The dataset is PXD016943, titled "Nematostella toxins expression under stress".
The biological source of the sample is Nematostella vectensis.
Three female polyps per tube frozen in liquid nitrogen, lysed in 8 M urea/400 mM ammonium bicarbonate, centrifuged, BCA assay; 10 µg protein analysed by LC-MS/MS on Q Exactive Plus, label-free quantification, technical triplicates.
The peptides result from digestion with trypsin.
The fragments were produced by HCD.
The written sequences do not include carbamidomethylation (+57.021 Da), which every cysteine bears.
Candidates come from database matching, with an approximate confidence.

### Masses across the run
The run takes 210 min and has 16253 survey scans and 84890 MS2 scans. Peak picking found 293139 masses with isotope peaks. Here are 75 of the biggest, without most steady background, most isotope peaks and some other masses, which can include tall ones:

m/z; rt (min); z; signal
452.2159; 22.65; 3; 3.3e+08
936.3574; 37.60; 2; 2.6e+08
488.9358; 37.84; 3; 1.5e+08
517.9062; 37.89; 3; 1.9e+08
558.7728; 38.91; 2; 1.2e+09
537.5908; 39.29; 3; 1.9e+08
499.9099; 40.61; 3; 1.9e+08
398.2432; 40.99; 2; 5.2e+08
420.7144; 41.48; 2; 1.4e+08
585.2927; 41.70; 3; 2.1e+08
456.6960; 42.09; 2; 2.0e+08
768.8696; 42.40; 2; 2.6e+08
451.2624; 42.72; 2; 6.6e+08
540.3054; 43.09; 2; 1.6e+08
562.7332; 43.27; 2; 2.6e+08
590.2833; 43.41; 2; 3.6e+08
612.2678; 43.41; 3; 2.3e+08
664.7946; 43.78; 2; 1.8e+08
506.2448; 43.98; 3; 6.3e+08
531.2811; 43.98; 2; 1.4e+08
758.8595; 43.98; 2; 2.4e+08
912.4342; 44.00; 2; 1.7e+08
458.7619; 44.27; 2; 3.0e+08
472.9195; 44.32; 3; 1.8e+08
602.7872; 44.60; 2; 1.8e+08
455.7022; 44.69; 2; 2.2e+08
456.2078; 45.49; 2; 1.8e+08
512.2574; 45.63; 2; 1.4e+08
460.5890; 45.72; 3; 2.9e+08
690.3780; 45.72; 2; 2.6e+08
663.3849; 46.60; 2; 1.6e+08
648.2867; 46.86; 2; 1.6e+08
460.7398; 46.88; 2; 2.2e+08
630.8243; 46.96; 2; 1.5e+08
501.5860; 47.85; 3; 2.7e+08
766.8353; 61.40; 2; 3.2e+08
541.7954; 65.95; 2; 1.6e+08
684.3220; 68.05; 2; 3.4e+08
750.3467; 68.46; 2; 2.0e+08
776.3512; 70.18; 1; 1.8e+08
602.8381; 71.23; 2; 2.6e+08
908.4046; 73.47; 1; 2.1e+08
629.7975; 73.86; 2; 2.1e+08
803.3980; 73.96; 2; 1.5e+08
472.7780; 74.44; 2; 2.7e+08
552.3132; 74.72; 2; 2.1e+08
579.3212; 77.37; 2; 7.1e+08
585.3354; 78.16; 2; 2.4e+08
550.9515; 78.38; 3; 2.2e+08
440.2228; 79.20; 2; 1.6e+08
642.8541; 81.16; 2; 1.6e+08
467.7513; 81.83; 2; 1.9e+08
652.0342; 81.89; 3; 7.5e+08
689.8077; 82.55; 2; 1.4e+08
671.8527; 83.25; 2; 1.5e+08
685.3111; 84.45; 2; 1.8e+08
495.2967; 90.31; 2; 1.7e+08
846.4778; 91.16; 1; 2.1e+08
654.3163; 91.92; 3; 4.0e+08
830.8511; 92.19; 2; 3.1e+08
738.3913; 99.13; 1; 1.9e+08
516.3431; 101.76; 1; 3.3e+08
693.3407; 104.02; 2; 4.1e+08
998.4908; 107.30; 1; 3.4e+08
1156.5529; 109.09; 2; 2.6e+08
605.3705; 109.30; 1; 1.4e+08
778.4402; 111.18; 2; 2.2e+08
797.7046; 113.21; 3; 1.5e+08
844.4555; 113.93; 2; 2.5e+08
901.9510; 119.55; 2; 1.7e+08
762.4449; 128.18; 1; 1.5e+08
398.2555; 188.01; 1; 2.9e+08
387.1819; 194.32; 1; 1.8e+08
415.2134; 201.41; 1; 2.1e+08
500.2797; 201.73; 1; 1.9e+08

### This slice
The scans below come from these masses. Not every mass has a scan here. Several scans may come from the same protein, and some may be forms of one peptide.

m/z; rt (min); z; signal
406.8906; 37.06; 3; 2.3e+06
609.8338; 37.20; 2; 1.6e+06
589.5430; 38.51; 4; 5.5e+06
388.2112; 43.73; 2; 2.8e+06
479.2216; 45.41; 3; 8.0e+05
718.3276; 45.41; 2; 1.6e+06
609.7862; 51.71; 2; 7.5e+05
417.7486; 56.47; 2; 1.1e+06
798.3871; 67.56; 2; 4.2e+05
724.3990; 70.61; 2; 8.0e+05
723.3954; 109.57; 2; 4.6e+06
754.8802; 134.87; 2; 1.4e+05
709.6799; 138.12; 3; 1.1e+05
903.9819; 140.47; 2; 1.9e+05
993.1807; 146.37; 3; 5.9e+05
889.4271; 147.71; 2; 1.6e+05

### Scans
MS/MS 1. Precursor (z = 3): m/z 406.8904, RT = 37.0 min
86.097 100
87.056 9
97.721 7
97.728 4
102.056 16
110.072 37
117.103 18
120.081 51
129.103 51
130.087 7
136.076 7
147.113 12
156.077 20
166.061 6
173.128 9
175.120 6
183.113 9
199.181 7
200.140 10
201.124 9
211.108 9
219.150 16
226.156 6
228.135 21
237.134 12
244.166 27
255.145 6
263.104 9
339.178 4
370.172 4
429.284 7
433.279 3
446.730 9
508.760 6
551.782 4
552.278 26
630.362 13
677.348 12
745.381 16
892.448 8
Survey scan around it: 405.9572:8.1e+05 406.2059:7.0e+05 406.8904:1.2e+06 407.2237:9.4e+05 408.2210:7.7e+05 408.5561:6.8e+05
Peak assignments: 147.113 y1; 244.166 y2; 429.284 y4; 630.362 y6; 745.381 y7; 892.448 y8; 446.730 y8²⁺; 228.135 b2; 129.103 y1-H2O; 130.087 y1-NH3; 226.156 y2-H2O; 551.782 y10-NH3²⁺; 211.108 b2-NH3; 200.140 a2; 87.056 immonium N; 120.081 immonium F
Candidate sequences: {"VQVFDSNGKPK": "99%"}
Protein: Orn/DAP/Arg decarboxylase 2 N-terminal domain-containing protein (NEMVEDRAFT_v1g237274, A7SHW6)

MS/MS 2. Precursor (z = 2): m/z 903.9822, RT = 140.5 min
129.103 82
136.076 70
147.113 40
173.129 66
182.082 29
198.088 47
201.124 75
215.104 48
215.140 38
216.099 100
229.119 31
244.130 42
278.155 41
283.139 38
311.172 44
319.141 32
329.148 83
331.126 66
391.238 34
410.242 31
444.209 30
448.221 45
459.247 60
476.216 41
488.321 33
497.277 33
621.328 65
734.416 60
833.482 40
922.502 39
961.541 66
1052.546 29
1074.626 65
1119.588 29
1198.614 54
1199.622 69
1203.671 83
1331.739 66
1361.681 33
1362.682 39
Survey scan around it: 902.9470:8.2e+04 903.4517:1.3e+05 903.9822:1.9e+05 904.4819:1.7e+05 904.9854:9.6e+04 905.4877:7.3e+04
Peak assignments: 147.113 y1; 278.155 y2; 391.238 y3; 621.328 y5; 734.416 y6; 833.482 y7; 961.541 y8; 1074.626 y9; 1203.671 y10; 1331.739 y11; 215.104 b2; 329.148 b3; 476.216 b4; 129.103 y1-H2O; 448.221 a4
Candidate sequences: {"VDNFQELQVITELMK": "90%"}
Protein: Orn/DAP/Arg decarboxylase 2 N-terminal domain-containing protein (NEMVEDRAFT_v1g237274, A7SHW6)

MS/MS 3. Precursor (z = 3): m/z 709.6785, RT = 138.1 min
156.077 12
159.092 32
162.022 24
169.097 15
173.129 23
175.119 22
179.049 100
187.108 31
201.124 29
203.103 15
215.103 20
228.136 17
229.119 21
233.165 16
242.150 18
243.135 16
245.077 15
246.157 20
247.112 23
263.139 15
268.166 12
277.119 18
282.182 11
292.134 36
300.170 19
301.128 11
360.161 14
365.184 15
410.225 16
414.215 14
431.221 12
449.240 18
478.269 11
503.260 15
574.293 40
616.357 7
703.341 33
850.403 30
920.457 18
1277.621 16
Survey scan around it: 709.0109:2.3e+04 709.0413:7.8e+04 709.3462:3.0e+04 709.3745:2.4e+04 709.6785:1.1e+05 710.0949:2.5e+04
Peak assignments: 175.119 y1; 503.260 y4; 574.293 y5; 703.341 y6; 850.403 y7; 920.457 b8; 1277.621 b11; 365.184 b4-NH3; 478.269 b5-NH3
Candidate sequences: {"QPVGLFYDLDEFEANVDR": "90%"}
Protein: Orn/DAP/Arg decarboxylase 2 N-terminal domain-containing protein (NEMVEDRAFT_v1g237274, A7SHW6)

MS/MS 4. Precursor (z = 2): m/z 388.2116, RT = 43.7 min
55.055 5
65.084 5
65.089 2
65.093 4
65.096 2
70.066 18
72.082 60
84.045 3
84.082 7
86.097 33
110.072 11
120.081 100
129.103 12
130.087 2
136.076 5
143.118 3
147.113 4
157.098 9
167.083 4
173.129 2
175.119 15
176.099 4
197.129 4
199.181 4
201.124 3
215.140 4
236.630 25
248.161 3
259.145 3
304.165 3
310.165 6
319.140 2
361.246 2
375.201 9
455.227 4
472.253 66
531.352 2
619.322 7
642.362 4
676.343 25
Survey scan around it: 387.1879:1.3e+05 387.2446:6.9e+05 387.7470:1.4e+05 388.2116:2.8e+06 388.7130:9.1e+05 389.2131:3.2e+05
Peak assignments: 175.119 y1; 375.201 y3; 236.630 y4²⁺; 619.322 y5; 310.165 y5²⁺; 676.343 y6; 157.098 b2; 304.165 b3; 472.253 b5; 455.227 y4-NH3; 129.103 a2; 70.066 immonium P; 72.082 immonium V; 84.045 immonium E-H2O; 120.081 immonium F
Candidate sequences: {"VGFPAER": "99%"}
Protein: Orn/DAP/Arg decarboxylase 2 N-terminal domain-containing protein (NEMVEDRAFT_v1g237274, A7SHW6)

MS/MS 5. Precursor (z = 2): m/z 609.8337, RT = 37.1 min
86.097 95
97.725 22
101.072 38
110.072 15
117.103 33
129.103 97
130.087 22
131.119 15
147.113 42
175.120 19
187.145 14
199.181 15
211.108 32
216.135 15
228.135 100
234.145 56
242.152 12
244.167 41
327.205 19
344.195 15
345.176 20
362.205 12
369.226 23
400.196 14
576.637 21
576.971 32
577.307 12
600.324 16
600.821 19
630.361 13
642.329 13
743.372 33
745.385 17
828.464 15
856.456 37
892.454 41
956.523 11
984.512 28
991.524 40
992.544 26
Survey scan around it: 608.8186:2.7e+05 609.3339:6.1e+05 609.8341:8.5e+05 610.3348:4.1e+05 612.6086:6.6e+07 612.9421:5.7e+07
Same neutral mass as scan 1, at another charge and at about the same time. Recurring here: scan 1's b2, y1, y2, y6, y7 and y8.
Peak assignments: 147.113 y1; 244.167 y2; 630.361 y6; 745.385 y7; 892.454 y8; 991.524 y9; 228.135 b2; 327.205 b3; 129.103 y1-H2O; 130.087 y1-NH3; 211.108 b2-NH3; 600.821 prec-H2O²⁺; 101.072 immonium Q
Candidate sequences: {"VQVFDSNGKPK": "99%"}
Protein: Orn/DAP/Arg decarboxylase 2 N-terminal domain-containing protein (NEMVEDRAFT_v1g237274, A7SHW6)

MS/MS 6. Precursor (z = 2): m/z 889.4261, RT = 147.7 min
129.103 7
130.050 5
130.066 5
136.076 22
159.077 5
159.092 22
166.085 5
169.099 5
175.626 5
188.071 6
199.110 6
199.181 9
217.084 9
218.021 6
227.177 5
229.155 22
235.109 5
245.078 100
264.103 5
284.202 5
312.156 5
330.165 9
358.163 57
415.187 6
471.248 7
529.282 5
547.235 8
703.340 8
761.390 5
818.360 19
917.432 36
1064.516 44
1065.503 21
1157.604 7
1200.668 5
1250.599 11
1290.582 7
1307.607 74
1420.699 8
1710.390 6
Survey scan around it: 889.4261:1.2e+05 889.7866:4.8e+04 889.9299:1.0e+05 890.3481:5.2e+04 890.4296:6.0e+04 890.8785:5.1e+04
Peak assignments: 264.103 y2; 547.235 y4; 703.340 y5; 818.360 y6; 917.432 y7; 1064.516 y8; 1250.599 y9; 1307.607 y10; 1420.699 y11; 245.078 b2; 358.163 b3; 471.248 b4; 1290.582 y10-NH3; 217.084 a2; 330.165 a3; 199.181 int. II-CO; 227.177 int. II; 159.092 immonium W
Candidate sequences: {"DEIIGWFVDRPWMN": "99%"}
Protein: Orn/DAP/Arg decarboxylase 2 N-terminal domain-containing protein (NEMVEDRAFT_v1g237274, A7SHW6)

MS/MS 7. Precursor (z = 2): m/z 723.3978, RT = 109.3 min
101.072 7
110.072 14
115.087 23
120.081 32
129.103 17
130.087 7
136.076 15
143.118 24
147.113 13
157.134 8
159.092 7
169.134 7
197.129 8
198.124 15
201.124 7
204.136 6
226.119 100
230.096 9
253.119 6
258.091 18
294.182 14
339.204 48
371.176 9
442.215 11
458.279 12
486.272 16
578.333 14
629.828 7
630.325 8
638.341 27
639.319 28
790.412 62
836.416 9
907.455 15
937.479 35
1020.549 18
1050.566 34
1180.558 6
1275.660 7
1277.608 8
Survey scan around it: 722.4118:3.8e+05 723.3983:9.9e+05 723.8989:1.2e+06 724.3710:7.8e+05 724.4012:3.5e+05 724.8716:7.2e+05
Peak assignments: 147.113 y1; 294.182 y2; 578.333 y5; 790.412 y7; 937.479 y8; 1050.566 y9; 638.341 y11²⁺; 129.103 y1-H2O; 130.087 y1-NH3; 629.828 y11-NH3²⁺; 143.118 a2; 339.204 int. PQL; 486.272 int. PQLF; 101.072 immonium Q; 120.081 immonium F; 630.325 y11-NH3²⁺+i
Candidate sequences: {"AVPQLFPDQGVFK": "99%"}
Protein: Orn/DAP/Arg decarboxylase 2 N-terminal domain-containing protein (NEMVEDRAFT_v1g237274, A7SHW6)

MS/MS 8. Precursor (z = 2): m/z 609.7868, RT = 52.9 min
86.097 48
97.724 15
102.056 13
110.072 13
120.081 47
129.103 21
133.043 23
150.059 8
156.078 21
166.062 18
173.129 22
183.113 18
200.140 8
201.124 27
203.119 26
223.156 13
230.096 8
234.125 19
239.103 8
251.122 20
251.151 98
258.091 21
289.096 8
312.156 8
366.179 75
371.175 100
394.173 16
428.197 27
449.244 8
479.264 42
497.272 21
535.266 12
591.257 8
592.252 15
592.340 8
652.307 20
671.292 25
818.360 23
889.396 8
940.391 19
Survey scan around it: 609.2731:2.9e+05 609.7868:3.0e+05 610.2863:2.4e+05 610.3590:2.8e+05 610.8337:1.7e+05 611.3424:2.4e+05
Peak assignments: 156.078 y1; 671.292 y6; 818.360 y7; 889.396 y8; 201.124 b2; 251.151 y2-H2O; 183.113 b2-H2O; 312.156 b3-H2O; 173.129 a2; 86.097 immonium L/I; 102.056 immonium E; 110.072 immonium H; 120.081 immonium F; 133.043 immonium C(cam)
Candidate sequences: {"VTEAFGQGCLH": "99%"}
Protein: Orn/DAP/Arg decarboxylase 2 N-terminal domain-containing protein (NEMVEDRAFT_v1g237274, A7SHW6)

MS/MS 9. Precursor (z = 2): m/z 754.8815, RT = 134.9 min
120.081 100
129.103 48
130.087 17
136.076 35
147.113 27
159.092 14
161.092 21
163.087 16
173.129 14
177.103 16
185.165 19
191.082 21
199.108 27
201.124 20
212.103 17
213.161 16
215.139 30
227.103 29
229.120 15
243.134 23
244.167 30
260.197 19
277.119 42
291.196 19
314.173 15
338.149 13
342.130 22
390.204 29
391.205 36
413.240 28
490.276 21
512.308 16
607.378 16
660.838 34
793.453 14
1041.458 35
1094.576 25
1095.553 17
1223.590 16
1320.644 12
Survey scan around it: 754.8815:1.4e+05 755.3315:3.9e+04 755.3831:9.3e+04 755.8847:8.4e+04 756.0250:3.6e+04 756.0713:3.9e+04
Peak assignments: 147.113 y1; 260.197 y2; 607.378 y5; 793.453 y6; 490.276 y7²⁺; 1094.576 y8; 1223.590 y9; 1320.644 y10; 660.838 y10²⁺; 129.103 y1-H2O; 130.087 y1-NH3; 161.092 a2; 342.130 int. PED; 120.081 immonium F; 159.092 immonium W
Candidate sequences: {"TSPEDWWFTVIK": "99%"}
Protein: Uncharacterized protein (NEMVEDRAFT_v1g216715, A7SSD0)

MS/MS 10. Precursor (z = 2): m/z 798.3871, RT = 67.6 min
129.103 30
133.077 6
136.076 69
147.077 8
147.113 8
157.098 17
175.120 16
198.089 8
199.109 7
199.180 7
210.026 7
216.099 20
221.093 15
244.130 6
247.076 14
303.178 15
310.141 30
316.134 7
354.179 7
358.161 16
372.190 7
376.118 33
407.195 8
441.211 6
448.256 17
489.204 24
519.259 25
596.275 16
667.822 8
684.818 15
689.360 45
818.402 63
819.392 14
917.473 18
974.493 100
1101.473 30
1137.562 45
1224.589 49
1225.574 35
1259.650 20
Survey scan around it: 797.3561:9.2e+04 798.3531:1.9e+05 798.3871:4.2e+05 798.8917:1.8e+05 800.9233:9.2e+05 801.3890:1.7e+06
Peak assignments: 175.120 y1; 303.178 y3; 519.259 y5; 689.360 y7; 818.402 y8; 917.473 y9; 974.493 y10; 1137.562 y11; 1224.589 y12; 157.098 b2; 244.130 b3; 372.190 b4; 667.822 y13-H2O²⁺; 354.179 b4-H2O; 441.211 b5-H2O; 129.103 a2; 198.089 int. SQ-H2O; 216.099 int. SQ; 221.093 int. YG; 407.195 int. SYGV; 136.076 immonium Y
Candidate sequences: {"VGSQSYGVEGLSEGAR": "90%"}
Protein: Orn/DAP/Arg decarboxylase 2 N-terminal domain-containing protein (NEMVEDRAFT_v1g237274, A7SHW6)

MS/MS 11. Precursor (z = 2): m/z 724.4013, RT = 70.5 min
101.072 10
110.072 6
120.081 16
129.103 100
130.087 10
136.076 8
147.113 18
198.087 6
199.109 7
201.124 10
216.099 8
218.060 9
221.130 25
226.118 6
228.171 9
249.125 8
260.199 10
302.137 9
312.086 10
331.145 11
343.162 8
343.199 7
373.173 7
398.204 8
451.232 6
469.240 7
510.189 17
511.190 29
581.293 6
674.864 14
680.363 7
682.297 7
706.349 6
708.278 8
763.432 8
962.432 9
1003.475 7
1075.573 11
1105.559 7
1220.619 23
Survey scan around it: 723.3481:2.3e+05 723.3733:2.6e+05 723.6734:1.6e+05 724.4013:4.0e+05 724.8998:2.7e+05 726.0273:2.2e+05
Peak assignments: 147.113 y1; 260.199 y2; 763.432 y6; 1220.619 y10; 674.864 y11²⁺; 228.171 b2; 343.199 b3; 129.103 y1-H2O; 130.087 y1-NH3; 343.162 int. DQV; 101.072 immonium Q; 120.081 immonium F
Candidate sequences: {"VKDDQVEFQVLK": "99%"}
Protein: Orn/DAP/Arg decarboxylase 2 N-terminal domain-containing protein (NEMVEDRAFT_v1g237274, A7SHW6)

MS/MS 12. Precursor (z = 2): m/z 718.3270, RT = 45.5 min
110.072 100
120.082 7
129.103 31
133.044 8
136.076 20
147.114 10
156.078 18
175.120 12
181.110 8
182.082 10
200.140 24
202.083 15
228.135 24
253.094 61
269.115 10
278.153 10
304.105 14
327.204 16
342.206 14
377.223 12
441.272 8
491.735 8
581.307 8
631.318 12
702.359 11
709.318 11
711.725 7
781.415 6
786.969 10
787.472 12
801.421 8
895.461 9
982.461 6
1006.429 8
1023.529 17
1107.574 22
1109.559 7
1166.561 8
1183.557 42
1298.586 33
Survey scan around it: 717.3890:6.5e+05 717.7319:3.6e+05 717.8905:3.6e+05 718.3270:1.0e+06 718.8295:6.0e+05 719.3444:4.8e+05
Peak assignments: 175.120 y1; 581.307 y5; 895.461 y8; 1023.529 y10; 1183.557 y11; 1298.586 y12; 253.094 b2; 709.318 prec-H2O²⁺; 202.083 int. NS; 110.072 immonium H; 120.082 immonium F; 133.044 immonium C(cam)
Candidate sequences: {"HDCGANSLATFSR": "99%"}
Protein: Orn/DAP/Arg decarboxylase 2 N-terminal domain-containing protein (NEMVEDRAFT_v1g237274, A7SHW6)

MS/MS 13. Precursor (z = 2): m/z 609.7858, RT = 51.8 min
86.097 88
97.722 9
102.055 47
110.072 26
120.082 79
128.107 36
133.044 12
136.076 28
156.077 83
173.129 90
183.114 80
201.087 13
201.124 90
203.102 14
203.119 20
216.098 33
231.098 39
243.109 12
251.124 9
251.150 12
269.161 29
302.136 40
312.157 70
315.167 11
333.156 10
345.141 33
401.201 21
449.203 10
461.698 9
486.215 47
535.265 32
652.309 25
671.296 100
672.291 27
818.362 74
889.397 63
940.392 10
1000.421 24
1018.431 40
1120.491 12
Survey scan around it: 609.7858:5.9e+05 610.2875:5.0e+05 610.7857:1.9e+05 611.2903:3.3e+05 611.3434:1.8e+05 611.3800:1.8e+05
Same precursor as scan 8. Shared peaks include scan 8's b2, y1, y6, y7 and y8.
Peak assignments: 156.077 y1; 269.161 y2; 486.215 y4; 671.296 y6; 818.362 y7; 889.397 y8; 201.124 b2; 401.201 b4; 251.150 y2-H2O; 183.114 b2-H2O; 312.157 b3-H2O; 173.129 a2; 201.087 int. EA; 203.102 int. TE-CO; 231.098 int. TE; 243.109 int. GQG; 302.136 int. TEA; 333.156 int. FGQ; 449.203 int. TEAF; 86.097 immonium L/I; 102.055 immonium E; 110.072 immonium H; 120.082 immonium F; 133.044 immonium C(cam)
Candidate sequences: {"VTEAFGQGCLH": "99%"}
Protein: Orn/DAP/Arg decarboxylase 2 N-terminal domain-containing protein (NEMVEDRAFT_v1g237274, A7SHW6)

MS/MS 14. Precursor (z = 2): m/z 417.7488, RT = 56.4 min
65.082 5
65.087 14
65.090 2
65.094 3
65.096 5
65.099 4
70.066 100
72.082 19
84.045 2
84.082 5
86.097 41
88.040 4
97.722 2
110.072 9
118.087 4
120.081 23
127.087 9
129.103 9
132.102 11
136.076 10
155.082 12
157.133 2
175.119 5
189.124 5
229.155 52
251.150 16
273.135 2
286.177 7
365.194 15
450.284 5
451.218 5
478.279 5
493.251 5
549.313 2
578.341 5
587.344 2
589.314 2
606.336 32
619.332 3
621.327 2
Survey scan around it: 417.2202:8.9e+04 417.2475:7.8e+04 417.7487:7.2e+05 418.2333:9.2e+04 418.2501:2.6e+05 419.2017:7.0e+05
Peak assignments: 132.102 y1; 229.155 y2; 286.177 y3; 251.150 b2; 365.194 b3; 478.279 b4; 549.313 b5; 606.336 b6; 589.314 b6-NH3; 450.284 a4; 578.341 a6; 127.087 int. GP-CO; 155.082 int. GP; 70.066 immonium P; 86.097 immonium L/I; 110.072 immonium H
Candidate sequences: {"LHNIAGPL": "99%"}
Protein: Orn/DAP/Arg decarboxylase 2 N-terminal domain-containing protein (NEMVEDRAFT_v1g237274, A7SHW6)

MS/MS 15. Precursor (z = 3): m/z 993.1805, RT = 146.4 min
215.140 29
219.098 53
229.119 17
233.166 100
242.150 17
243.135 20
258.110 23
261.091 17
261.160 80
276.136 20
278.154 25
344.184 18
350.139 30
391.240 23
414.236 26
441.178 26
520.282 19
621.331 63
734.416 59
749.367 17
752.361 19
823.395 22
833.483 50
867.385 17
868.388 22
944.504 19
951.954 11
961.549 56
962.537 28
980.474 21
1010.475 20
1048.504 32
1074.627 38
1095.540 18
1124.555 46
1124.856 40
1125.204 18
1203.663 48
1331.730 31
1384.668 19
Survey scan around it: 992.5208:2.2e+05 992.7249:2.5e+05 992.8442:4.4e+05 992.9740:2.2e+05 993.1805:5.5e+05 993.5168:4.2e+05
Peak assignments: 278.154 y2; 391.240 y3; 520.282 y4; 621.331 y5; 734.416 y6; 833.483 y7; 961.549 y8; 1074.627 y9; 1203.663 y10; 1331.730 y11; 261.160 b2; 749.367 b13²⁺; 233.166 a2; 215.140 int. IT; 242.150 int. LQ; 243.135 int. EL; 258.110 int. EQ; 261.091 int. ME; 276.136 int. FQ; 344.184 int. ITE
Candidate sequences: {"FLMEQGVHLNVDNFQELQVITELMK isolated at M+2": "50%", "FLMEQGVHLN(deam)VDNFQELQVITELMK isolated at M+1": "35%", "FLMEQ(deam)GVHLNVDNFQELQVITELMK isolated at M+1": "10%"}
A deamidated peptide is hard to tell from a heavier isotope of the unmodified one.
Protein: Orn/DAP/Arg decarboxylase 2 N-terminal domain-containing protein (NEMVEDRAFT_v1g237274, A7SHW6)

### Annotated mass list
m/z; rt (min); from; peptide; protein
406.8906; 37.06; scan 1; VQVFDSNGKPK; Orn/DAP/Arg decarboxylase 2 N-terminal domain-containing protein (A7SHW6)
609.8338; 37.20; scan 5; VQVFDSNGKPK; Orn/DAP/Arg decarboxylase 2 N-terminal domain-containing protein (A7SHW6)
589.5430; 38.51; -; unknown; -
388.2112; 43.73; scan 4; VGFPAER; Orn/DAP/Arg decarboxylase 2 N-terminal domain-containing protein (A7SHW6)
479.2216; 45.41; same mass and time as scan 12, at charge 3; HDCGANSLATFSR; Orn/DAP/Arg decarboxylase 2 N-terminal domain-containing protein (A7SHW6)
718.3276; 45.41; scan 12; HDCGANSLATFSR; Orn/DAP/Arg decarboxylase 2 N-terminal domain-containing protein (A7SHW6)
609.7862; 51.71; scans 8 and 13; VTEAFGQGCLH; Orn/DAP/Arg decarboxylase 2 N-terminal domain-containing protein (A7SHW6)
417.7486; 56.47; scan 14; LHNIAGPL; Orn/DAP/Arg decarboxylase 2 N-terminal domain-containing protein (A7SHW6)
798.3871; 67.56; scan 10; VGSQSYGVEGLSEGAR; Orn/DAP/Arg decarboxylase 2 N-terminal domain-containing protein (A7SHW6)
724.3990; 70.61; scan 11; VKDDQVEFQVLK; Orn/DAP/Arg decarboxylase 2 N-terminal domain-containing protein (A7SHW6)
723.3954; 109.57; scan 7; AVPQLFPDQGVFK; Orn/DAP/Arg decarboxylase 2 N-terminal domain-containing protein (A7SHW6)
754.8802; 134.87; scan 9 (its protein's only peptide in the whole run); TSPEDWWFTVIK; Uncharacterized protein (A7SSD0) (rests on one peptide)
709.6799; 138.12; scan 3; QPVGLFYDLDEFEANVDR; Orn/DAP/Arg decarboxylase 2 N-terminal domain-containing protein (A7SHW6)
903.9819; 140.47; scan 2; VDNFQELQVITELMK; Orn/DAP/Arg decarboxylase 2 N-terminal domain-containing protein (A7SHW6)
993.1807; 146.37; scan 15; FLMEQGVHLNVDNFQELQVITELMK isolated at M+2 (uncertain); Orn/DAP/Arg decarboxylase 2 N-terminal domain-containing protein (A7SHW6)
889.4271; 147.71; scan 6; DEIIGWFVDRPWMN; Orn/DAP/Arg decarboxylase 2 N-terminal domain-containing protein (A7SHW6)

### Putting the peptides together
- Scans 1, 2, 3, 4, 5, 6, 7, 8, 10, 11, 12, 13, 14 and 15: 12 peptides of Orn/DAP/Arg decarboxylase 2 N-terminal domain-containing protein (NEMVEDRAFT_v1g237274, A7SHW6). These scans cover residues 33-61, 98-104, 119-143, 187-200, 206-221, 271-283, 343-353, 359-366, 391-403 and 417-428 of its 446 residues.